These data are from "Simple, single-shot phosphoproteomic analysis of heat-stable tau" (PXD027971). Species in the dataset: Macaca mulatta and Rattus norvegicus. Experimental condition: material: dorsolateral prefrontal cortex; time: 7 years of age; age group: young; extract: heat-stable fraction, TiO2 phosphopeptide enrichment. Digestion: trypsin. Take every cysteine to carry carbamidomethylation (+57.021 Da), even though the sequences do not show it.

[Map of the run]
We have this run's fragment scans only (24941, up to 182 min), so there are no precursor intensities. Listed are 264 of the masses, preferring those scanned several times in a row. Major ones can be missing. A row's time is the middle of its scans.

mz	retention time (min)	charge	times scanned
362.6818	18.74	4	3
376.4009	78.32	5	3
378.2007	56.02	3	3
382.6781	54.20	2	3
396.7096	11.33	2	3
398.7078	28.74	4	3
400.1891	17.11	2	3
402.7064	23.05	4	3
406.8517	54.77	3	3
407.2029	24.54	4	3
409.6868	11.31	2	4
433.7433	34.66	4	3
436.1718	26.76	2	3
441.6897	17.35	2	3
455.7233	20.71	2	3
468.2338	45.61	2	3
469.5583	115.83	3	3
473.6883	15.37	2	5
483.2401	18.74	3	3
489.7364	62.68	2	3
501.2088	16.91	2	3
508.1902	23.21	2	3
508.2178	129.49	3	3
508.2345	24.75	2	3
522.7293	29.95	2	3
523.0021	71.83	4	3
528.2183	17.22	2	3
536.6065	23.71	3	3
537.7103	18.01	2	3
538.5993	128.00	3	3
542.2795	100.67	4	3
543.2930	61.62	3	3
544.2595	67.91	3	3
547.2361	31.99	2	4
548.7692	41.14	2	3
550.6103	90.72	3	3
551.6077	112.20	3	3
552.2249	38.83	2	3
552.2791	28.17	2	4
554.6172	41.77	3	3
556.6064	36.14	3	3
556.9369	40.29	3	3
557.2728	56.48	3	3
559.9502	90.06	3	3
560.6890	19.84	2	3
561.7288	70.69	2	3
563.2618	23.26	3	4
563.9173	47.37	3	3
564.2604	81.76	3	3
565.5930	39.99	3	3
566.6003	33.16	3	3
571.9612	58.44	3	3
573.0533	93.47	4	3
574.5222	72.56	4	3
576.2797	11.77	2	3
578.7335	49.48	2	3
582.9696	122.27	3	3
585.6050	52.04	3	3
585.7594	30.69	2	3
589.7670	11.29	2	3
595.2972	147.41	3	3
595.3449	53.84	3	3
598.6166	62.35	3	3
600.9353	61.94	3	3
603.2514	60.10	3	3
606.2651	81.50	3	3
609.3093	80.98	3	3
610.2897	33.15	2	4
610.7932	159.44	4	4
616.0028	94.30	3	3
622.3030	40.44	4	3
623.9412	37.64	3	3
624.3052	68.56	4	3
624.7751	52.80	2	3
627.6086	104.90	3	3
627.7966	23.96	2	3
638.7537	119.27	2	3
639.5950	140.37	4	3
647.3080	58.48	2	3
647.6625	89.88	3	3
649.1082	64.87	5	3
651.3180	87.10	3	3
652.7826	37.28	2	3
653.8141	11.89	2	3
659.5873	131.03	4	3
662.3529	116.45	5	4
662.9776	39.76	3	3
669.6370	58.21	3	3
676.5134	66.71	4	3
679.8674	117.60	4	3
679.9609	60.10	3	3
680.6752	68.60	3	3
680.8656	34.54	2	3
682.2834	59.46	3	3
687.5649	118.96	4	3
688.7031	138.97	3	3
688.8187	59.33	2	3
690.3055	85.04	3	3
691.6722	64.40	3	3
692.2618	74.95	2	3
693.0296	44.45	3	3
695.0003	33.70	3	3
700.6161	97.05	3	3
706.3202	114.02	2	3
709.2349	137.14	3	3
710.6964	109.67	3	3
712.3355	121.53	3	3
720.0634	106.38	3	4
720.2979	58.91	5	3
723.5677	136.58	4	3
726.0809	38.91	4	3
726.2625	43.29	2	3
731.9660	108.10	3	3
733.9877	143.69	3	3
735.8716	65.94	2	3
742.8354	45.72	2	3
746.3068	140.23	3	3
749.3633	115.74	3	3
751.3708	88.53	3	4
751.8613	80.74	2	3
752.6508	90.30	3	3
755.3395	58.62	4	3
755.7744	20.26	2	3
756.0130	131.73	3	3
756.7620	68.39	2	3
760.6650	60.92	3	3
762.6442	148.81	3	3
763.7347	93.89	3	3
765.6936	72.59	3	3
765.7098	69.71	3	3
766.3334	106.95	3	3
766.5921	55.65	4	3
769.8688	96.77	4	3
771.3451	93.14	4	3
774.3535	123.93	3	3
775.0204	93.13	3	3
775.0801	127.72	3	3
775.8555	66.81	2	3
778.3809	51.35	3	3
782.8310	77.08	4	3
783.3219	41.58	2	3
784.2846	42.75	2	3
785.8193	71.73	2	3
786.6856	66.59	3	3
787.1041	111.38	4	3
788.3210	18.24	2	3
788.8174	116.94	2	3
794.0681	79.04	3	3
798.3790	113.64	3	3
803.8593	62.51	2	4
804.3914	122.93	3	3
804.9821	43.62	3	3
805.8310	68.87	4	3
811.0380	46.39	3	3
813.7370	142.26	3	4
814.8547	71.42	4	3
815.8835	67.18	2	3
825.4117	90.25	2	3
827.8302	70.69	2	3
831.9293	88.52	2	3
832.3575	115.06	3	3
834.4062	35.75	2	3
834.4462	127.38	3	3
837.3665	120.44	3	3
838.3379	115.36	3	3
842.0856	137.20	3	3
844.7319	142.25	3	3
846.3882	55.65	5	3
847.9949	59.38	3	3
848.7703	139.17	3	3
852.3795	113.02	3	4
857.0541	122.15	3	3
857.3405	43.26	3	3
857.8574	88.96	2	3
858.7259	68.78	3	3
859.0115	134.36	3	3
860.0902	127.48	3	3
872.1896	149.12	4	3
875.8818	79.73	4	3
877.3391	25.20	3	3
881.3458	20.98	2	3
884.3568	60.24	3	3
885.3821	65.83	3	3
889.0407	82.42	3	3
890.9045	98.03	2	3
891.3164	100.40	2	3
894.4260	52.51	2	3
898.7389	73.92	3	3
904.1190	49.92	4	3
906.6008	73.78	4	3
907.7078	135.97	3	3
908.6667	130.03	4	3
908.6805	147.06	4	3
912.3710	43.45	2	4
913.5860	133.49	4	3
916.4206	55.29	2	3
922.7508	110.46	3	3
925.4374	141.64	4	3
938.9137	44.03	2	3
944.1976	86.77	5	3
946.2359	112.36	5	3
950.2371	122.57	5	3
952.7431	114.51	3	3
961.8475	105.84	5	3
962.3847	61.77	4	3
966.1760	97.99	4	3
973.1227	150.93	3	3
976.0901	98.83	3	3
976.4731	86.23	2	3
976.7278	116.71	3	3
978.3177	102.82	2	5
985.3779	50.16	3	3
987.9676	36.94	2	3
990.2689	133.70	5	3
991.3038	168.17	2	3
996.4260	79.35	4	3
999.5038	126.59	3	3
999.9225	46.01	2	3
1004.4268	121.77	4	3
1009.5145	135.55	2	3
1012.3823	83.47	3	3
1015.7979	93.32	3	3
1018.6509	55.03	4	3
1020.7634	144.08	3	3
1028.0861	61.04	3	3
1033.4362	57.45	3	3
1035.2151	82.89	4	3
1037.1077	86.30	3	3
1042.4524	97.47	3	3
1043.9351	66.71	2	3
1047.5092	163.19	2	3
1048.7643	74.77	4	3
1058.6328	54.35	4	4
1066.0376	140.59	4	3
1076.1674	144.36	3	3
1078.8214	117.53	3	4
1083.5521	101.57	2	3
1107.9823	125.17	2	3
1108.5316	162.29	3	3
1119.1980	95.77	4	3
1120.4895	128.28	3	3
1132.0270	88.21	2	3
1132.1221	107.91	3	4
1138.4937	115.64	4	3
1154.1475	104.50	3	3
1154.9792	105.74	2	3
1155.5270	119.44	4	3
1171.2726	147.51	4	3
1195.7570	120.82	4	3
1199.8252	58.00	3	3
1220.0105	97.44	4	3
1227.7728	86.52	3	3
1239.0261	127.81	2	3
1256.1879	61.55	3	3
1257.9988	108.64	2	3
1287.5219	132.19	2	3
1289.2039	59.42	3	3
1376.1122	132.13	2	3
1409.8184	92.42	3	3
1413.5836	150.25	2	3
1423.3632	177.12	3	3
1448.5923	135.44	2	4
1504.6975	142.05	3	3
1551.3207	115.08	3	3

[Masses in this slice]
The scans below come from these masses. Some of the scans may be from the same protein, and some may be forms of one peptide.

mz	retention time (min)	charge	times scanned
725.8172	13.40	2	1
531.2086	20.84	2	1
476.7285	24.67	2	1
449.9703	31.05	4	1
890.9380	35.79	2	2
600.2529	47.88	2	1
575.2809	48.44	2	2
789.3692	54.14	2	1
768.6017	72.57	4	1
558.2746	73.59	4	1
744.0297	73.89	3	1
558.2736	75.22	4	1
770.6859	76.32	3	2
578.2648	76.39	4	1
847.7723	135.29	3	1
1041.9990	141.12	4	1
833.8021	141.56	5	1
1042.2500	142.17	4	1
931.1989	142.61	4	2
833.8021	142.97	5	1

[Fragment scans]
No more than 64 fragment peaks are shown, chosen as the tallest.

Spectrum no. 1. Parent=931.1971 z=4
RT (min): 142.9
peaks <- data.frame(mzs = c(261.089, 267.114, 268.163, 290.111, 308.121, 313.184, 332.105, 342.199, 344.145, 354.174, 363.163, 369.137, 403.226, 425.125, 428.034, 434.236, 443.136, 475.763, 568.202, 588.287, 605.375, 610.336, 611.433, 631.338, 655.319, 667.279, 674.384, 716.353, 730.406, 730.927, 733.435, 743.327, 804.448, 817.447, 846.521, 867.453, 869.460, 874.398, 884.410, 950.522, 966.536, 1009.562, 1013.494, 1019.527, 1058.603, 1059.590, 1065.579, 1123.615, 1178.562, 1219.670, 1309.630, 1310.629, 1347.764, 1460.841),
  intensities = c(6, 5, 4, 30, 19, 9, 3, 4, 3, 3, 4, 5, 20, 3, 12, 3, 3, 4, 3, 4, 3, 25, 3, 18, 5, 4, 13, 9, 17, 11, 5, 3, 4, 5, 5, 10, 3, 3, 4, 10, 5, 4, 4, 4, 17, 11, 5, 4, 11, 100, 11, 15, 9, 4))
Sequence: GSYMEVEDNRS(ph)QVETDDLILKPGVVHVIDIDR [0.90]
Protein: Aquaporin-4 (EGK_09598, A0A8J8YNJ5)
Identified fragments: int ME 261.09, b3-H2O+ 290.11, b3+ 308.12, int TDD 332.11, int DLI 342.20, int VED 344.15, y3+ 403.23, y7++ 434.24, b5+ 568.20, y11++ 610.34, y5+ 631.34, b6+ 667.28, y12++ 674.38, y6+ 730.41, y13++ 730.93, y7+ 867.45, y17-NH3++ 950.52, y8+ 966.54, y18++ 1009.56, y19-NH3++ 1065.58, y20++ 1123.62, y11+ 1219.67, y12+ 1347.76, y13+ 1460.84

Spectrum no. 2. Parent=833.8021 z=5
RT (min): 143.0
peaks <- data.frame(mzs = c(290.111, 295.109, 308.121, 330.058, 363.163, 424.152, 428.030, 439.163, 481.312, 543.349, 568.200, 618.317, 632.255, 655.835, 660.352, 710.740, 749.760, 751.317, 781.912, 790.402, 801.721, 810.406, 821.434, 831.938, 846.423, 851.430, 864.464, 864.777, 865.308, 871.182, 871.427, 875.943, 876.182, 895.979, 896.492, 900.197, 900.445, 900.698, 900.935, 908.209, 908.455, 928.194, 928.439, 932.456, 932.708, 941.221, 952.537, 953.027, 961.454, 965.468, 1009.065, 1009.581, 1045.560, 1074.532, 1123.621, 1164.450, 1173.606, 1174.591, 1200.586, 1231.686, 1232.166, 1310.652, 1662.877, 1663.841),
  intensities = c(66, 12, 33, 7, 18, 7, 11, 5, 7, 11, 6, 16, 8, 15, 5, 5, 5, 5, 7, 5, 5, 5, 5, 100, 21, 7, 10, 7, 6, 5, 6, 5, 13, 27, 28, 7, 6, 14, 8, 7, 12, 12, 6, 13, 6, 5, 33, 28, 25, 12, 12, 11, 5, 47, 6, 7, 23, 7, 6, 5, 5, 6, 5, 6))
Against scan 1, this peptide measures about 443.21 Da heavier. Shared peaks include that scan's b3+ and b5+. Shifted by that mass, divided by the ion's charge: that scan's y3+ to 846.42 (y7+ here), y5+ to 1074.53 (y9+ here), y6+ to 1173.61 (y10+ here), y7+ to 1310.65 (y11+ here), y7++ to 655.84 (y11++ here).
Sequence: GSYMEVEDNRS(ph)QVETDDLILKPGVVHVIDIDRGEEK [0.60] / GSYMEVEDNRSQVET(ph)DDLILKPGVVHVIDIDRGEEK [0.30]
Positional isomers that this scan does not fully resolve.
Protein: Aquaporin-4 (EGK_09598, A0A8J8YNJ5)
Identified fragments for the leading candidate: b3-H2O+ 290.11, int YM 295.11, b3+ 308.12, int YME 424.15, b4+ 439.16, b5+ 568.20, y5+ 618.32, y11++ 655.84, y19+++ 710.74, y15++ 831.94, y7+ 846.42, y16++ 895.98, y17++ 952.54, y8+ 961.45, y18++ 1009.07, y9+ 1074.53, b10-NH3+ 1164.45, y10+ 1173.61, y11+ 1310.65, y15+ 1662.88

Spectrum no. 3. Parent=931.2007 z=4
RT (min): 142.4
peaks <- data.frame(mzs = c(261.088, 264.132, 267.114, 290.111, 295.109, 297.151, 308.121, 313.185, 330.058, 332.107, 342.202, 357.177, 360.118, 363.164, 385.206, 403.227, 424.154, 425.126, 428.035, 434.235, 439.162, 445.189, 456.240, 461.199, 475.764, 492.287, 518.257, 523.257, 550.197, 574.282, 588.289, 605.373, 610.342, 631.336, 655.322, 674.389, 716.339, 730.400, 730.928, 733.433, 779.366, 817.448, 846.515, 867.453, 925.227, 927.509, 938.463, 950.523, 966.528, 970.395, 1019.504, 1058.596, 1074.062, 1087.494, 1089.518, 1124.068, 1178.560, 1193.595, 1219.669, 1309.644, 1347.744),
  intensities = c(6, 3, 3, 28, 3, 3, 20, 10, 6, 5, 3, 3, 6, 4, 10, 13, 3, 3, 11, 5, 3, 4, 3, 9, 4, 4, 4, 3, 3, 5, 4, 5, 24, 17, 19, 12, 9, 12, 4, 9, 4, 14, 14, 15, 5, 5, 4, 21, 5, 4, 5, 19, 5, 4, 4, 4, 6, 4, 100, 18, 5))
Same precursor as scan 1. The peaks in common include that scan's y6+, y7+, y7++, y8+, y11+, y11++, y12++ and y13++.
Sequence: GSYMEVEDNRS(ph)QVETDDLILKPGVVHVIDIDR [0.60] / GSYMEVEDNRSQVET(ph)DDLILKPGVVHVIDIDR [0.30]
Positional isomers that this scan does not fully resolve.
Protein: Aquaporin-4 (EGK_09598, A0A8J8YNJ5)
Identified fragments for the leading candidate: int ME 261.09, int YM-CO 267.11, b3-H2O+ 290.11, int YM 295.11, b3+ 308.12, int TDD 332.11, int DLI 342.20, int QVE 357.18, y3+ 403.23, int YME 424.15, y7++ 434.24, b4+ 439.16, int VETD 445.19, y4+ 518.26, b5-H2O+ 550.20, y11++ 610.34, y5+ 631.34, y12++ 674.39, y6+ 730.40, y13++ 730.93, y7+ 867.45, y17-NH3++ 950.52, y8+ 966.53, y11+ 1219.67

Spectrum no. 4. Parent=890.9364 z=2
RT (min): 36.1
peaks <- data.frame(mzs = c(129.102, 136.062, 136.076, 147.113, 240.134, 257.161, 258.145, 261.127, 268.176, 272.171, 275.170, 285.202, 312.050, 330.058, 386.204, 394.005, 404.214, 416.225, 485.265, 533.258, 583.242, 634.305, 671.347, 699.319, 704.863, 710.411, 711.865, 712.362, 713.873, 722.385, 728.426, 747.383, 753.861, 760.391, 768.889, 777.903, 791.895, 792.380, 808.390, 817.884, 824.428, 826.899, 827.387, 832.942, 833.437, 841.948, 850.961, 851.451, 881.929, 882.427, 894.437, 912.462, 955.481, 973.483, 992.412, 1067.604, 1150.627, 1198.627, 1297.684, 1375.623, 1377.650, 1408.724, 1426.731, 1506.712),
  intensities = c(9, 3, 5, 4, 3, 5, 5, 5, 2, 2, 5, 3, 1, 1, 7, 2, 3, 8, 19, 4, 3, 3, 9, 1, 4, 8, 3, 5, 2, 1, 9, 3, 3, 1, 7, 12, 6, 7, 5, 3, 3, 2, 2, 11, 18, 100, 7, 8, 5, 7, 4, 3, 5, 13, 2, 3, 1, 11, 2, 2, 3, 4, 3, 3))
Sequence: KRMS(ph)PKPELTEEQK [0.99]
Protein: Centrin-2 (CETN2, F7HT47)
Identified fragments: y1-H2O+ 129.10, y1+ 147.11, y2-H2O+ 257.16, y2-NH3+ 258.15, b2-NH3+ 268.18, y2+ 275.17, b2+ 285.20, y3-H2O+ 386.20, y3+ 404.21, b4-H3PO4+ 485.27, y4+ 533.26, b4+ 583.24, y5+ 634.31, int PELTEE 699.32, b12-H3PO4++ 704.86, b6-H3PO4+ 710.41, y6+ 747.38, b12++ 753.86, b13-H3PO4++ 768.89, y13-H3PO4++ 777.90, b6+ 808.39, b13++ 817.88, y13++ 826.90, p-H3PO4++ 841.95, p-H2O++ 881.93, p-NH3++ 882.43, y8-H2O+ 955.48, y8+ 973.48, b10-H3PO4+ 1150.63, y10+ 1198.63, b11+ 1377.65, b12-H3PO4+ 1408.72, b12+ 1506.71

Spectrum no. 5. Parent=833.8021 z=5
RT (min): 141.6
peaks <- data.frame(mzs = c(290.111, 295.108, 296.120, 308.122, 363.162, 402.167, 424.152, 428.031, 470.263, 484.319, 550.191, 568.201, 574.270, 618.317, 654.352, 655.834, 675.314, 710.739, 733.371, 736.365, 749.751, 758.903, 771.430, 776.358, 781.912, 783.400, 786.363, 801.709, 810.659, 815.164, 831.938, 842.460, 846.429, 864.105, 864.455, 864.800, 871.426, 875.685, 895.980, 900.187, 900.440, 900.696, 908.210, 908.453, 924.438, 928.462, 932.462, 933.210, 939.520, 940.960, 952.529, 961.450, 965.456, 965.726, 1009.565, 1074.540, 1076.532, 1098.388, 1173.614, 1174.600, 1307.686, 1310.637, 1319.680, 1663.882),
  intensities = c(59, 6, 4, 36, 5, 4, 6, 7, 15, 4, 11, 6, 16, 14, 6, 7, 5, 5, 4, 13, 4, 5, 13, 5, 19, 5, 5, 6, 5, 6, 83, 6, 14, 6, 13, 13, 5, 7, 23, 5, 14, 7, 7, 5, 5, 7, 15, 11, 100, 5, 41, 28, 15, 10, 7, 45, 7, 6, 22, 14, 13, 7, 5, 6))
Against scan 1, the neutral mass is about 443.21 Da heavier. The peaks in common include that scan's b3+ and b5+. Shifted by that mass, divided by the ion's charge: that scan's y3+ to 846.43 (y7+ here), y5+ to 1074.54 (y9+ here), y6+ to 1173.61 (y10+ here), y7++ to 655.83 (y11++ here), y11++ to 831.94 (y15++ here).
Sequence: GSYMEVEDNRS(ph)QVETDDLILKPGVVHVIDIDRGEEK [0.60] / GSYMEVEDNRSQVET(ph)DDLILKPGVVHVIDIDRGEEK [0.25]
Positional isomers that this scan does not fully resolve.
Protein: Aquaporin-4 (EGK_09598, A0A8J8YNJ5)
Identified fragments for the leading candidate: b3-H2O+ 290.11, int YM 295.11, b3+ 308.12, int YME 424.15, b5-H2O+ 550.19, b5+ 568.20, y5+ 618.32, y11++ 655.83, y19+++ 710.74, y14++ 783.40, y15++ 831.94, y7+ 846.43, y16++ 895.98, y17++ 952.53, y8+ 961.45, y9+ 1074.54, y10+ 1173.61, y11+ 1310.64

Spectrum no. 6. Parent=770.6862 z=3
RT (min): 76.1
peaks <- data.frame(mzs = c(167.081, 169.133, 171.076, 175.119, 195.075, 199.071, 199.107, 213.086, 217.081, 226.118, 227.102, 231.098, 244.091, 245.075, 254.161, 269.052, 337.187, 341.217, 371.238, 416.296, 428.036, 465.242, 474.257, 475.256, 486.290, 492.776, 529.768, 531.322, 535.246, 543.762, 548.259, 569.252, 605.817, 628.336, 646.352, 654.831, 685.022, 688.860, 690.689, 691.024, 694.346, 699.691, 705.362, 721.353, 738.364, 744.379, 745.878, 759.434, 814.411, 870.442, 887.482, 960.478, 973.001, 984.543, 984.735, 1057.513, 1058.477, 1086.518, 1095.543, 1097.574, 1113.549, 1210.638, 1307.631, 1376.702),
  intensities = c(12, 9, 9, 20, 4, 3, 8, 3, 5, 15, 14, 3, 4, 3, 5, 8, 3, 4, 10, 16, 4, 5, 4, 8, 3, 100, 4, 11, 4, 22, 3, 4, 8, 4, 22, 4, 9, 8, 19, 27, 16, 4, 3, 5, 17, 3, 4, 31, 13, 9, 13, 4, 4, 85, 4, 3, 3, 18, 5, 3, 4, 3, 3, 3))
Sequence: TS(ph)PLKDNPS(ph)PEPQLDDIKR [0.95]
Protein: Transcription elongation factor Eaf N-terminal domain-containing protein (EAF1, G7MJV9)
Identified fragments: b2-H3PO4+ 171.08, y1+ 175.12, int PE-CO 199.11, int PQ 226.12, int PE 227.10, b2+ 269.05, y3+ 416.30, y8++ 492.78, y4+ 531.32, int PQLDD 569.25, y10++ 605.82, y5-H2O+ 628.34, y5+ 646.35, y12-H3PO4++ 688.86, y13-H3PO4++ 745.88, y6+ 759.43, y8+ 984.54, y10+ 1210.64, y12-H3PO4+ 1376.70

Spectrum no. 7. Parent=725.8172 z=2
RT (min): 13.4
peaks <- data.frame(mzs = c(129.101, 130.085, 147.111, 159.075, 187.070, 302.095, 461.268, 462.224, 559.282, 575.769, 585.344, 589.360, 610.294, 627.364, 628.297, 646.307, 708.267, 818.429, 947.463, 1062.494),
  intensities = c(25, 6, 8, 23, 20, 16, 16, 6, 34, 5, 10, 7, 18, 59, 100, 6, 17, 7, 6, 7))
Sequence: DADSDENDKGEKK [0.99]
Protein: Pumilio homolog 1 (EGK_00481, G7MI17)
Identified fragments: y1-H2O+ 129.10, y1-NH3+ 130.09, y1+ 147.11, a2+ 159.08, b2+ 187.07, b3+ 302.10, y4+ 461.27, y5+ 589.36, y7+ 818.43, y8+ 947.46, y9+ 1062.49

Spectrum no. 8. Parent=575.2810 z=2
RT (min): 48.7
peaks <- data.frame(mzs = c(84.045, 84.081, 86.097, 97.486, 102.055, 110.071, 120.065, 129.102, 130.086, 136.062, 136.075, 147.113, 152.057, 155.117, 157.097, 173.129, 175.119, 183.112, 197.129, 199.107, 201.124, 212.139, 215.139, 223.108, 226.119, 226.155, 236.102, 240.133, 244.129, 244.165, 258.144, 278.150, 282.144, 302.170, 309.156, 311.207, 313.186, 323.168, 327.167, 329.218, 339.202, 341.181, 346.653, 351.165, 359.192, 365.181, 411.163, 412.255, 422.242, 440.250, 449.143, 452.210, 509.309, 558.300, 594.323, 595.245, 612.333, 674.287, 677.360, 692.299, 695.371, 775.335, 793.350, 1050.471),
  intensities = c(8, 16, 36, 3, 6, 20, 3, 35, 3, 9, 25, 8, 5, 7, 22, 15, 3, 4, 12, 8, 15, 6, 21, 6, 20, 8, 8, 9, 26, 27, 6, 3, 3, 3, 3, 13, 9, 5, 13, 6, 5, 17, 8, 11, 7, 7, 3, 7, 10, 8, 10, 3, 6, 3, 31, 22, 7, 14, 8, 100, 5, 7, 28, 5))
Sequence: VGSLTPPSS(ph)PK [0.98]
Protein: AP2-associated protein kinase 1 (EGK_05406, A0A8J8YR89)
Identified fragments: imm. K-NH3 84.08, imm. L/I 86.10, a2+ 129.10, y1-NH3+ 130.09, y1+ 147.11, b2+ 157.10, int SL-CO 173.13, int SL-H2O 183.11, int LT-H2O 197.13, int TP 199.11, int SL 201.12, int LT 215.14, b3-H2O+ 226.12, y2-H2O+ 226.16, int GSL-H2O 240.13, b3+ 244.13, y2+ 244.17, int GSL 258.14, int PPS 282.14, int SLT 302.17, y3-H3PO4+ 313.19, b4-H2O+ 339.20, y6++ 346.65, int GSLT 359.19, y3+ 411.16, b5-H2O+ 440.25, int PPSS(ph) 449.14, y6-H3PO4+ 594.32, y5+ 595.25, y6-H2O+ 674.29, y6+ 692.30, y7-H3PO4+ 695.37, y7-H2O+ 775.34, y7+ 793.35

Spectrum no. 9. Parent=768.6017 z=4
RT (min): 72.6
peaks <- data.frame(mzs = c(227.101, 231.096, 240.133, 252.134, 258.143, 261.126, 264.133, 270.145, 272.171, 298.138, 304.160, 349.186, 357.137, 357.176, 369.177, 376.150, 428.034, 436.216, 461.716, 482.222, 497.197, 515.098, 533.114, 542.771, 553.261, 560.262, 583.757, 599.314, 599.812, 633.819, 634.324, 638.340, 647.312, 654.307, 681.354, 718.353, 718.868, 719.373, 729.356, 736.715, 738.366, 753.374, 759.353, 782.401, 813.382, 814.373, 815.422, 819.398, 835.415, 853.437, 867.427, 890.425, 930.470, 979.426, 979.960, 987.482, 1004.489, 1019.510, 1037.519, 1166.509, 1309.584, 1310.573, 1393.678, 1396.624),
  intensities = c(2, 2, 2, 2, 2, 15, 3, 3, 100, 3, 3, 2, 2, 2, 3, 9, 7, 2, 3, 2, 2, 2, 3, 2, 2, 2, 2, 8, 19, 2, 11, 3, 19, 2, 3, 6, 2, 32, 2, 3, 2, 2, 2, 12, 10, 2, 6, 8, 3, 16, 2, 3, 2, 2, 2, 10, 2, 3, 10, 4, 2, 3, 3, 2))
Sequence: ATKPSPAEAPSPTASPSGDAS(ph)PPATAPYDPR [0.75] / ATKPSPAEAPSPTAS(ph)PSGDASPPATAPYDPR [0.10] / ATKPSPAEAPSPTASPS(ph)GDASPPATAPYDPR [0.05]
Positional isomers that this scan does not fully resolve.
Protein: Zinc finger CCCH domain-containing protein 4 (ZC3H4, A0A5F7Z7K5)
Identified fragments for the leading candidate: int PTA-H2O 252.13, int PTA 270.15, y2+ 272.17, int PAE 298.14, int PSGD 357.14, int SPTA 357.18, int PAEA 369.18, int PYD 376.15, int PSPAE 482.22, y10++ 542.77, int PSPAEA 553.26, y5+ 647.31, y6+ 718.35, b8+ 782.40, y7+ 819.40, b9-H2O+ 835.42, b9+ 853.44, y8+ 890.43, y9+ 987.48, b11-H2O+ 1019.51, b11+ 1037.52, b15+ 1393.68, y14-H3PO4+ 1396.62

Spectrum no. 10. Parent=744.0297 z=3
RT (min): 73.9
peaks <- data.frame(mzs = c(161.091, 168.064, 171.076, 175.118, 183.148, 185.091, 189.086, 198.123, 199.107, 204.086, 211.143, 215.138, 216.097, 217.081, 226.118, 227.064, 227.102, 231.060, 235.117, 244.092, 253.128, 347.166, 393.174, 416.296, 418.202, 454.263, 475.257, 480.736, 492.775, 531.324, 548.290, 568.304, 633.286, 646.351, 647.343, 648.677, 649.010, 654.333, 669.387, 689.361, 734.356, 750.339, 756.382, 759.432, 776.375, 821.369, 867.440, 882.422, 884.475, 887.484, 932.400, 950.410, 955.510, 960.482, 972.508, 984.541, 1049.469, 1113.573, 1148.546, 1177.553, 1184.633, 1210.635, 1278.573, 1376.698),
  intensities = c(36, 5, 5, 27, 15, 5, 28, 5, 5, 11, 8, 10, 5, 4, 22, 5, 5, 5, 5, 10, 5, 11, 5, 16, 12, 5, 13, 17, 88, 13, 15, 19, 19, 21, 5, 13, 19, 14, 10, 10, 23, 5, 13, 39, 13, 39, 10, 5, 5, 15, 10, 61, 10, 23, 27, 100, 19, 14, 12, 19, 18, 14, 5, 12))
Compared with scan 6, the neutral mass is about 79.97 Da lighter. The peaks in common include that scan's y1+, y3+, y4+, y5+, y6+, y8+, y8++ and y10+. Moved by the same mass: scan 6's b2+ to 189.09.
Sequence: TSPLKDNPS(ph)PEPQLDDIKR [0.99]
Protein: Transcription elongation factor Eaf N-terminal domain-containing protein (EAF1, G7MJV9)
Identified fragments: a2+ 161.09, b2-H2O+ 171.08, y1+ 175.12, int PL-CO 183.15, int SP 185.09, b2+ 189.09, int PQ-CO 198.12, int PE-CO 199.11, int PL 211.14, int PQ 226.12, int PE 227.10, int DD 231.06, y3+ 416.30, int PLKD 454.26, y8++ 492.78, y4+ 531.32, y9-H2O++ 548.29, int PLKDN 568.30, y5+ 646.35, b7+ 756.38, y6+ 759.43, y15-H3PO4++ 867.44, y7+ 887.48, y17-H3PO4++ 972.51, y8+ 984.54, y9+ 1113.57, b11-H3PO4+ 1148.55, y10+ 1210.64, y12-H3PO4+ 1376.70

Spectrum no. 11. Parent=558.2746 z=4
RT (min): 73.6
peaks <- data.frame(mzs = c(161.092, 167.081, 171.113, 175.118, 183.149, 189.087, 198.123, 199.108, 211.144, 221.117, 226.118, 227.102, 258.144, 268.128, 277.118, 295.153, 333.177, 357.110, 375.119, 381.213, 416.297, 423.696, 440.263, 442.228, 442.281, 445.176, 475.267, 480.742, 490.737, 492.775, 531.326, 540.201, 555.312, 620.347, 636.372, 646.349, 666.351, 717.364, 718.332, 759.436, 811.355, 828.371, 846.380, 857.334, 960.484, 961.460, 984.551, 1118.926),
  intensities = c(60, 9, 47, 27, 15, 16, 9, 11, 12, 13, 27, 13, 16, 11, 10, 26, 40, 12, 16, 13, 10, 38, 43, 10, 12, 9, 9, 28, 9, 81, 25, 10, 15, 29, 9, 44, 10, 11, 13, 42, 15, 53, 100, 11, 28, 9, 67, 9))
Same neutral mass as scan 10, in a different charge state and at about the same time. Shared peaks include scan 10's b2+, y1+, y3+, y4+, y5+, y6+, y8+ and y8++.
Sequence: TSPLKDNPS(ph)PEPQLDDIKR [0.70] / TS(ph)PLKDNPSPEPQLDDIKR [0.15]
Positional isomers that this scan does not fully resolve.
Protein: Transcription elongation factor Eaf N-terminal domain-containing protein (EAF1, G7MJV9)
Identified fragments for the leading candidate: a2+ 161.09, y1+ 175.12, b2+ 189.09, a3+ 258.14, b3-H2O+ 268.13, b4-H2O+ 381.21, y3+ 416.30, y8++ 492.78, y4+ 531.33, y5+ 646.35, y6+ 759.44, y8+ 984.55

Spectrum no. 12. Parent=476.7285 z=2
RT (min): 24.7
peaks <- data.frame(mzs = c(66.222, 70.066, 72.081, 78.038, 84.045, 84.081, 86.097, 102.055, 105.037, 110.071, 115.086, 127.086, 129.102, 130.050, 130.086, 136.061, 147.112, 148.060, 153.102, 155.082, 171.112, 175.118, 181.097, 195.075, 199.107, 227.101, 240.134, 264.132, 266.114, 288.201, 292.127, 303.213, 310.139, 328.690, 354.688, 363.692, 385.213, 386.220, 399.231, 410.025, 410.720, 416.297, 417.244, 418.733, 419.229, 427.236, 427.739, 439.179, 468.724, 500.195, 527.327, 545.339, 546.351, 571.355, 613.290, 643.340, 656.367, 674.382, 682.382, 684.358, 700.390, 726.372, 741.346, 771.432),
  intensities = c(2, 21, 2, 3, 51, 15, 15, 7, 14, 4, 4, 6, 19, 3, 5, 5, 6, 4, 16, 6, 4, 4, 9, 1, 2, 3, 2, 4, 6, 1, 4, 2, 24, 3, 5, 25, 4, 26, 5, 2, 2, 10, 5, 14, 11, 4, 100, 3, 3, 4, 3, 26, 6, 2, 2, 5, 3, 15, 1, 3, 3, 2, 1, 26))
Sequence: T(ph)PEEIRK [0.98]
Protein: S-phase kinase-associated protein 1 (Skp1, Q6PEC4, Rattus norvegicus)
Identified fragments: imm. P 70.07, imm. E-H2O 84.05, imm. K-NH3 84.08, imm. L/I 86.10, imm. E 102.06, y1-H2O+ 129.10, y1-NH3+ 130.09, y1+ 147.11, b2-H3PO4+ 181.10, int PE-CO 199.11, int PE 227.10, y2+ 303.21, b3-H3PO4+ 310.14, y5-H2O++ 328.69, b6-H3PO4++ 354.69, y6++ 386.22, int EIR 399.23, y3+ 416.30, p-H3PO4++ 427.74, b4-H3PO4+ 439.18, y4-H2O+ 527.33, y4+ 545.34, y5-H2O+ 656.37, y5+ 674.38, y6+ 771.43

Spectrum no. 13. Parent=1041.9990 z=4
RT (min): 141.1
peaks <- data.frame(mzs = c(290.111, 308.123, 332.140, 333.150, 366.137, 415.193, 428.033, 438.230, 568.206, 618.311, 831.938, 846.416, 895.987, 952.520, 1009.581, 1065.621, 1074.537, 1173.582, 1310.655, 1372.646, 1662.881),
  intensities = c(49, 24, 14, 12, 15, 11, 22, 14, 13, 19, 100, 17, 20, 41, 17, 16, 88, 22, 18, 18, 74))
Against scan 1, this peptide measures about 443.21 Da heavier. The peaks in common include scan 1's b3+ and b5+. Moved by the same mass, divided by the ion's charge: scan 1's y3+ to 846.42 (y7+ here), y5+ to 1074.54 (y9+ here), y7+ to 1310.66 (y11+ here), y11+ to 1662.88 (y15+ here), y11++ to 831.94 (y15++ here).
Sequence: GSYMEVEDNRS(ph)QVETDDLILKPGVVHVIDIDRGEEK [0.60] / GSYMEVEDNRSQVET(ph)DDLILKPGVVHVIDIDRGEEK [0.30]
Positional isomers that this scan does not fully resolve.
Protein: Aquaporin-4 (EGK_09598, A0A8J8YNJ5)
Identified fragments for the leading candidate: b3-H2O+ 290.11, b3+ 308.12, b5+ 568.21, y5+ 618.31, y15++ 831.94, y7+ 846.42, y16++ 895.99, y17++ 952.52, y19++ 1065.62, y9+ 1074.54, y10+ 1173.58, y11+ 1310.66, y15+ 1662.88

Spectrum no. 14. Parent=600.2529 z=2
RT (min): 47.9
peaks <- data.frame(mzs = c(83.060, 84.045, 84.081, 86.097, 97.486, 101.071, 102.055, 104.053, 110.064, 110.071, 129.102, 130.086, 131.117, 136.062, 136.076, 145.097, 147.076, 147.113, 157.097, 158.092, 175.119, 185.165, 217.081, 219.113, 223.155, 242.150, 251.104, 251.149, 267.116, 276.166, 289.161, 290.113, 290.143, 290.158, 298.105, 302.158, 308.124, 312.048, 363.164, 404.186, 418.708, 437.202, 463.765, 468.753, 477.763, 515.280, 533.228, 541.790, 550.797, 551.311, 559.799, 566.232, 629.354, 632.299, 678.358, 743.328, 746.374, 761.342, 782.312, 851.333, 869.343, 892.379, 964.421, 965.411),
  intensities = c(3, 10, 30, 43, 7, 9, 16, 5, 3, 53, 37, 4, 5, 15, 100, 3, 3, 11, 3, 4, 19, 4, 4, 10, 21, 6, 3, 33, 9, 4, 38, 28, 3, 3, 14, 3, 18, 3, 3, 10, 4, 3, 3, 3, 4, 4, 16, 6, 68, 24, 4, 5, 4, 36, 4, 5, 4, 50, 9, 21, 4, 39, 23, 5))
Sequence: GSYMEVEDNR [0.99]
Protein: Aquaporin-4 (EGK_09598, A0A8J8YNJ5)
Identified fragments: imm. E-H2O 84.05, imm. E 102.06, imm. M 104.05, imm. Y 136.08, y1-NH3+ 158.09, y1+ 175.12, y2+ 289.16, b3-H2O+ 290.11, b3+ 308.12, y3+ 404.19, y4+ 533.23, y5+ 632.30, y6-H2O+ 743.33, y6+ 761.34, y7+ 892.38

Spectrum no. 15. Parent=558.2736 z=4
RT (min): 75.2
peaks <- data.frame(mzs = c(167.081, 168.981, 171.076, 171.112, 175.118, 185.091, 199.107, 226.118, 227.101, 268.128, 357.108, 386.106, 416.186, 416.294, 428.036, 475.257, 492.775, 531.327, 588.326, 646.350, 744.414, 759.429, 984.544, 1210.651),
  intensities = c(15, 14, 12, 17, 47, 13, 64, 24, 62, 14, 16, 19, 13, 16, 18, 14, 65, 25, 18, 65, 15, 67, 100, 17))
The same neutral mass as scan 10, at another charge. A modification may sit on another residue here, which would move the fragments between the two sites. Recurring here: scan 10's y1+, y3+, y4+, y5+, y6+, y8+, y8++ and y10+.
Sequence: TS(ph)PLKDNPSPEPQLDDIKR [0.70] / TSPLKDNPS(ph)PEPQLDDIKR [0.25] / T(ph)SPLKDNPSPEPQLDDIKR [0.05]
Positional isomers that this scan does not fully resolve.
Protein: Transcription elongation factor Eaf N-terminal domain-containing protein (EAF1, G7MJV9)
Identified fragments for the leading candidate: int PS-H2O 167.08, b2-H3PO4+ 171.08, y1+ 175.12, int PS 185.09, int PE-CO 199.11, int PQ 226.12, int PE 227.10, b3-H3PO4+ 268.13, y3+ 416.29, y8++ 492.78, y4+ 531.33, y5+ 646.35, y6+ 759.43, y8+ 984.54, y10+ 1210.65

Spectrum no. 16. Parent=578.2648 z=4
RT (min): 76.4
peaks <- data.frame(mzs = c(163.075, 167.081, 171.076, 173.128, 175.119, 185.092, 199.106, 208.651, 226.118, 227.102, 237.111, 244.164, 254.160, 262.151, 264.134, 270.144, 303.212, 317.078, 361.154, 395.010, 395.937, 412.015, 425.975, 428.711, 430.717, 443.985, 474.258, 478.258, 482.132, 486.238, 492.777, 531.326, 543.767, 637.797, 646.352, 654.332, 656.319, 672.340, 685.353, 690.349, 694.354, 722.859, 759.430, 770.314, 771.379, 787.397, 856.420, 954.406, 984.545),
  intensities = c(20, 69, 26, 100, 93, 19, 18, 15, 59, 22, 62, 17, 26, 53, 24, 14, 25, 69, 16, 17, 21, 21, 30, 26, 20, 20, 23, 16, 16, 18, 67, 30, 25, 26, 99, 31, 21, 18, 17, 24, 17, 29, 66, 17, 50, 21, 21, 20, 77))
The same neutral mass as scan 6, in a different charge state and at about the same time. Shared peaks include that scan's y1+, y4+, y5+, y6+, y8+ and y8++.
Sequence: TS(ph)PLKDNPS(ph)PEPQLDDIKR [0.85] / T(ph)SPLKDNPS(ph)PEPQLDDIKR [0.05]
Positional isomers that this scan does not fully resolve.
Protein: Transcription elongation factor Eaf N-terminal domain-containing protein (EAF1, G7MJV9)
Identified fragments for the leading candidate: b2-H3PO4+ 171.08, y1+ 175.12, y3++ 208.65, y2+ 303.21, y8++ 492.78, y4+ 531.33, y5+ 646.35, y6+ 759.43, y8+ 984.55

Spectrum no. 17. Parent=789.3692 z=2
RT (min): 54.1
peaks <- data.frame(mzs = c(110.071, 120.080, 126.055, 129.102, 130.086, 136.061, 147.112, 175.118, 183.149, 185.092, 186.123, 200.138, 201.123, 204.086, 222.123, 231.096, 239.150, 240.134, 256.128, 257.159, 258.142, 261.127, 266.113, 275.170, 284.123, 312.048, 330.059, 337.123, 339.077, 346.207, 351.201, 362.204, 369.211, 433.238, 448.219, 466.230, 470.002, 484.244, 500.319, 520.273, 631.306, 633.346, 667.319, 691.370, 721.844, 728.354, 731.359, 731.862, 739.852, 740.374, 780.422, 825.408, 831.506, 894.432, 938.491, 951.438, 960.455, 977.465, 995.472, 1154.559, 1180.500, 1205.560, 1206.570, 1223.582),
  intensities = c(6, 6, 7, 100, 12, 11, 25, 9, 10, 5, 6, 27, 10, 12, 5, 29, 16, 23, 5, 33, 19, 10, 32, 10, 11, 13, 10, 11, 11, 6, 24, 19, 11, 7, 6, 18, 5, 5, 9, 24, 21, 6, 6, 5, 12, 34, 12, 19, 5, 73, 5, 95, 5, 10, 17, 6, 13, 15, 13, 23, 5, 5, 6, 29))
Sequence: KQS(ph)SEGTFLSSAQK [0.80] / KQSS(ph)EGTFLSSAQK [0.05]
Positional isomers that this scan does not fully resolve.
Protein: Target of myb1 like 2 membrane trafficking protein (TOM1L2, F7ED73)
Identified fragments for the leading candidate: imm. F 120.08, y1-H2O+ 129.10, y1-NH3+ 130.09, y1+ 147.11, b2-H2O+ 239.15, b2-NH3+ 240.13, b2+ 257.16, y2-NH3+ 258.14, y2+ 275.17, y3+ 346.21, int TFL 362.20, y4+ 433.24, y5+ 520.27, b13-H3PO4++ 667.32, p-H3PO4++ 740.37, y7+ 780.42, y9+ 938.49, y11+ 1154.56, y12-H3PO4+ 1223.58

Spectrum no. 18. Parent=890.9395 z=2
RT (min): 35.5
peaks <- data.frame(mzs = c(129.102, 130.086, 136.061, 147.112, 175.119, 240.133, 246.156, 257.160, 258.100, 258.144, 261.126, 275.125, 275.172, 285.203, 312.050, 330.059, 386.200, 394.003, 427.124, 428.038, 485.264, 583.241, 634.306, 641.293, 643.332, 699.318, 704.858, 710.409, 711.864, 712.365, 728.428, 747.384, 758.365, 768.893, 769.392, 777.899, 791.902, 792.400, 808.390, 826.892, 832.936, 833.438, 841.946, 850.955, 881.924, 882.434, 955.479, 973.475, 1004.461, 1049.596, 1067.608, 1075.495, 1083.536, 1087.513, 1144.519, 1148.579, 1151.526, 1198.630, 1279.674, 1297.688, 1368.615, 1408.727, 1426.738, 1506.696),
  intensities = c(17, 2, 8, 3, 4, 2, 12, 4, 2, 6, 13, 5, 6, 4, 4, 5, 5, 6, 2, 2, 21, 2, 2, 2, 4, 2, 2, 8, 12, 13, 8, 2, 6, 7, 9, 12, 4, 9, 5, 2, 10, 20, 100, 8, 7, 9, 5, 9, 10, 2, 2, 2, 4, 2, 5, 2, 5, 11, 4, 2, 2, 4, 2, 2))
Same precursor as scan 4. Recurring here: that scan's b12+, y1+, y2+, y5+, y6+, y8+, y10+ and y13++.
Sequence: KRMS(ph)PKPELTEEQK [0.99]
Protein: Centrin-2 (CETN2, F7HT47)
Identified fragments: y1-H2O+ 129.10, y1-NH3+ 130.09, y1+ 147.11, y2-H2O+ 257.16, y2-NH3+ 258.14, y2+ 275.17, b2+ 285.20, y3-H2O+ 386.20, b4-H3PO4+ 485.26, b4+ 583.24, y5+ 634.31, int PELTEE 699.32, b12-H3PO4++ 704.86, b6-H3PO4+ 710.41, y6+ 747.38, b13-H3PO4++ 768.89, b13-H3PO4++ iso1 769.39, y13-H3PO4++ 777.90, b6+ 808.39, y13++ 826.89, p-H3PO4++ 841.95, p-H2O++ 881.92, p-NH3++ 882.43, y8-H2O+ 955.48, y8+ 973.48, b9-H3PO4+ 1049.60, y10+ 1198.63, b11-H3PO4+ 1279.67, b12-H3PO4+ 1408.73, b12+ 1506.70

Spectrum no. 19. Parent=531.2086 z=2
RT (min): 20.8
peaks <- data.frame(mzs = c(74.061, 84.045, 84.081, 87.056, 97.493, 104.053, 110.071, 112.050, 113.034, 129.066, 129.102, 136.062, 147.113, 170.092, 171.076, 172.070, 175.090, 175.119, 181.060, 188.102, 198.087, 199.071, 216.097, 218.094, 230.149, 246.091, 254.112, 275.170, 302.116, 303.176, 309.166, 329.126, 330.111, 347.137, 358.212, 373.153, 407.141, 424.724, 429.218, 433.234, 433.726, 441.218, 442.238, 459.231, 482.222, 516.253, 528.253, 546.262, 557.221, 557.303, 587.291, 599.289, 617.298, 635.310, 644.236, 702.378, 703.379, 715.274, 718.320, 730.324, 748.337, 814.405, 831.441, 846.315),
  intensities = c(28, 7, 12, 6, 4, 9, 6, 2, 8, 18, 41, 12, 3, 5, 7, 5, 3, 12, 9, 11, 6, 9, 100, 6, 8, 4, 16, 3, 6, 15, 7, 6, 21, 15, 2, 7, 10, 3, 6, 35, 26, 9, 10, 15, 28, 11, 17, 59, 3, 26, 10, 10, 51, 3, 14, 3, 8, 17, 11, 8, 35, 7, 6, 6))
Sequence: TNMASSS(ph)QR [0.50] / TNMASS(ph)SQR [0.45]
Positional isomers that this scan does not fully resolve.
Protein: Centrin-2 (CETN2, F7HT47)
Identified fragments for the leading candidate: a1+ 74.06, imm. Q-NH3 84.05, imm. N 87.06, imm. M 104.05, y1+ 175.12, a2+ 188.10, b2-H2O+ 198.09, b2-NH3+ 199.07, b2+ 216.10, int NM-CO 218.09, int NM 246.09, y2+ 303.18, b3-H2O+ 329.13, b3-NH3+ 330.11, b3+ 347.14, y4-H3PO4+ 459.23, p-H3PO4++ 482.22, y5-H3PO4+ 546.26, y6-H3PO4+ 617.30, y5+ 644.24, y6+ 715.27, y7-H3PO4+ 748.34, y7+ 846.32

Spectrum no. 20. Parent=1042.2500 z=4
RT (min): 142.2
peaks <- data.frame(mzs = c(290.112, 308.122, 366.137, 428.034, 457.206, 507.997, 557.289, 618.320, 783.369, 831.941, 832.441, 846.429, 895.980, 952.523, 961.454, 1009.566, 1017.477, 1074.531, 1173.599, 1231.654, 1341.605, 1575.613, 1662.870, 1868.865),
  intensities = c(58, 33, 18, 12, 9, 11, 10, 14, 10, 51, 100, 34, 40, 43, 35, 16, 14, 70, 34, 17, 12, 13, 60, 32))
Sequence: GSYMEVEDNRS(ph)QVETDDLILKPGVVHVIDIDRGEEK as its M+1 isotope [0.55] / GSYMEVEDNRSQVET(ph)DDLILKPGVVHVIDIDRGEEK as its M+1 isotope [0.15] / GS(ph)YMEVEDNRSQVETDDLILKPGVVHVIDIDRGEEK as its M+1 isotope [0.10] / GSYMEVEDN(deam)RS(ph)QVETDDLILKPGVVHVIDIDRGEEK [0.05]
Protein: Aquaporin-4 (EGK_09598, A0A8J8YNJ5)
Identified fragments for the leading candidate: b3-H2O+ 290.11, b3+ 308.12, y5+ 618.32, y15++ 831.94, y15++ iso1 832.44, y7+ 846.43, y16++ 895.98, y17++ 952.52, y8+ 961.45, y9+ 1074.53, y10+ 1173.60, b13+ 1575.61, y15+ 1662.87

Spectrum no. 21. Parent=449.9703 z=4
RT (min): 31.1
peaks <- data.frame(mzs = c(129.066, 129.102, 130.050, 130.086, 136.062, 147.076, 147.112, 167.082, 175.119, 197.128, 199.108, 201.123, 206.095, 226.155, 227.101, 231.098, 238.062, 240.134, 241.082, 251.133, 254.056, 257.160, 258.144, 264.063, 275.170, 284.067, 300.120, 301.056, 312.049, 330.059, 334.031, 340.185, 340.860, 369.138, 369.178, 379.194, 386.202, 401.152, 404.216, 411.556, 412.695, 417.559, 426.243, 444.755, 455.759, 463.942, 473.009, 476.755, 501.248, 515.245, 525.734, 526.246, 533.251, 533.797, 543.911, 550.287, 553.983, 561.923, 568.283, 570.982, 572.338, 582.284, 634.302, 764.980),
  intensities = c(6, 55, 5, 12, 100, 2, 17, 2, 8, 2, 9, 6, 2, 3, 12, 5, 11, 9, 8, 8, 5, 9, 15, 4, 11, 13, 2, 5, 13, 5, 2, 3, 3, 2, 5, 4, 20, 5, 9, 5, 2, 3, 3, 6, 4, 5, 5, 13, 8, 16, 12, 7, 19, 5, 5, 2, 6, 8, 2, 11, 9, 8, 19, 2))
Against scan 18, this peptide measures about 15.99 Da heavier. Shared peaks include scan 18's y1+, y2+ and y5+.
Sequence: KRM(ox)S(ph)PKPELTEEQK [0.99]
Protein: Centrin-2 (CETN2, F7HT47)
Identified fragments: y1-H2O+ 129.10, y1-NH3+ 130.09, y1+ 147.11, b4-H3PO4++ 251.13, y2-H2O+ 257.16, y2-NH3+ 258.14, y2+ 275.17, b4++ 300.12, int PEL 340.19, y3-H2O+ 386.20, y3+ 404.22, b6++ 412.70, b8-H3PO4++ 476.76, y4-H2O+ 515.25, y4+ 533.25, b9++ 582.28, y5+ 634.30

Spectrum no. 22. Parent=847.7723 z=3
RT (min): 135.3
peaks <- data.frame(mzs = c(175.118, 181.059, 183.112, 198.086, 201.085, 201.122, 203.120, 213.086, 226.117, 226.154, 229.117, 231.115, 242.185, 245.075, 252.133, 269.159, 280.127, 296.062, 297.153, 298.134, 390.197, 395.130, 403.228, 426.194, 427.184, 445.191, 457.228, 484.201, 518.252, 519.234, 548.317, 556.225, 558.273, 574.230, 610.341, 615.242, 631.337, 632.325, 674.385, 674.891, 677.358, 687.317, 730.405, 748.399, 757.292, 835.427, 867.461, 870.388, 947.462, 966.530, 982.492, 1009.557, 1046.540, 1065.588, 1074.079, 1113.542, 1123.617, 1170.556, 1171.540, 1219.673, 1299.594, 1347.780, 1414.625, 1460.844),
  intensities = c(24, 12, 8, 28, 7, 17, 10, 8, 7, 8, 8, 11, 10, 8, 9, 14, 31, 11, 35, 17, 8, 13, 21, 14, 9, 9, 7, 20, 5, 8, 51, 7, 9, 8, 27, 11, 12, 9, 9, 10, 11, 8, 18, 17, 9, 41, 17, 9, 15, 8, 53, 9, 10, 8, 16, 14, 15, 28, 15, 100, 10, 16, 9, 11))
Against scan 1, this peptide measures about 1180.46 Da lighter. Shared peaks include scan 1's y7+, y8+, y11+, y11++, y12++, y13+, y18++ and y20++.
Sequence: S(ph)QVETDDLILKPGVVHVIDIDR [0.99]
Protein: Aquaporin-4 (EGK_09598, A0A8J8YNJ5)
Identified fragments: y1+ 175.12, b2-H3PO4+ 198.09, int VE-CO 201.12, int KP 226.15, int VE 229.12, int LK 242.19, b2+ 296.06, b3-H3PO4+ 297.15, b3+ 395.13, y3+ 403.23, b4-H3PO4+ 426.19, int VETD 445.19, int DDLI 457.23, y4+ 518.25, y11++ 610.34, y5+ 631.34, y12++ 674.39, y12++ iso1 674.89, y6+ 730.41, b7-H3PO4+ 757.29, y7+ 867.46, b17-NH3++ 947.46, y8+ 966.53, y18++ 1009.56, y9+ 1065.59, y19++ 1074.08, y20++ 1123.62, y11+ 1219.67, y13+ 1460.84

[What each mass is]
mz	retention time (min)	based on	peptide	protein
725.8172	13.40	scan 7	DADSDENDKGEKK	Pumilio homolog 1 (G7MI17)
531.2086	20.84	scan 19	TNMASSS(ph)QR (site uncertain)	CETN2
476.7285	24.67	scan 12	T(ph)PEEIRK	Skp1
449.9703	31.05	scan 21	KRM(ox)S(ph)PKPELTEEQK	CETN2
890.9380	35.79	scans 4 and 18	KRMS(ph)PKPELTEEQK	CETN2
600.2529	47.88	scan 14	GSYMEVEDNR	Aquaporin-4 (A0A8J8YNJ5)
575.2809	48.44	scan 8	VGSLTPPSS(ph)PK	AP2-associated protein kinase 1 (A0A8J8YR89)
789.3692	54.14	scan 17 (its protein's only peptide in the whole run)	KQS(ph)SEGTFLSSAQK (site uncertain)	TOM1L2 (rests on one peptide)
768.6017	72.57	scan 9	ATKPSPAEAPSPTASPSGDAS(ph)PPATAPYDPR (site uncertain)	ZC3H4
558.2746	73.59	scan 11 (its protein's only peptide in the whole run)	TSPLKDNPS(ph)PEPQLDDIKR (site uncertain)	EAF1 (rests on one peptide)
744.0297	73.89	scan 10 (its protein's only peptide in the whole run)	TSPLKDNPS(ph)PEPQLDDIKR	EAF1 (rests on one peptide)
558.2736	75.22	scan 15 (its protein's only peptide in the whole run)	TS(ph)PLKDNPSPEPQLDDIKR (site uncertain)	EAF1 (rests on one peptide)
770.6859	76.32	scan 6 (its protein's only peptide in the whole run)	TS(ph)PLKDNPS(ph)PEPQLDDIKR	EAF1 (rests on one peptide)
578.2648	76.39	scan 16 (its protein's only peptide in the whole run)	TS(ph)PLKDNPS(ph)PEPQLDDIKR (site uncertain)	EAF1 (rests on one peptide)
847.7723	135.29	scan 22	S(ph)QVETDDLILKPGVVHVIDIDR	Aquaporin-4 (A0A8J8YNJ5)
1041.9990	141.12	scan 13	GSYMEVEDNRS(ph)QVETDDLILKPGVVHVIDIDRGEEK (site uncertain)	Aquaporin-4 (A0A8J8YNJ5)
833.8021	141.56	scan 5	GSYMEVEDNRS(ph)QVETDDLILKPGVVHVIDIDRGEEK (site uncertain)	Aquaporin-4 (A0A8J8YNJ5)
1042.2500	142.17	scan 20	GSYMEVEDNRS(ph)QVETDDLILKPGVVHVIDIDRGEEK as its M+1 isotope (modification uncertain)	Aquaporin-4 (A0A8J8YNJ5)
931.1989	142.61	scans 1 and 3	GSYMEVEDNRS(ph)QVETDDLILKPGVVHVIDIDR	Aquaporin-4 (A0A8J8YNJ5)
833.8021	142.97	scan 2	GSYMEVEDNRS(ph)QVETDDLILKPGVVHVIDIDRGEEK (site uncertain)	Aquaporin-4 (A0A8J8YNJ5)

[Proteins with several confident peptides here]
- Scans 1, 2, 3, 5, 13, 14, 20 and 22: 4 peptides of Aquaporin-4 (EGK_09598, A0A8J8YNJ5). These scans cover residues 275-310 of its 323 residues.
- Scans 4, 18, 19 and 21: 2 peptides of Centrin-2 (CETN2, F7HT47). These scans cover residues 8-30 of its 172 residues.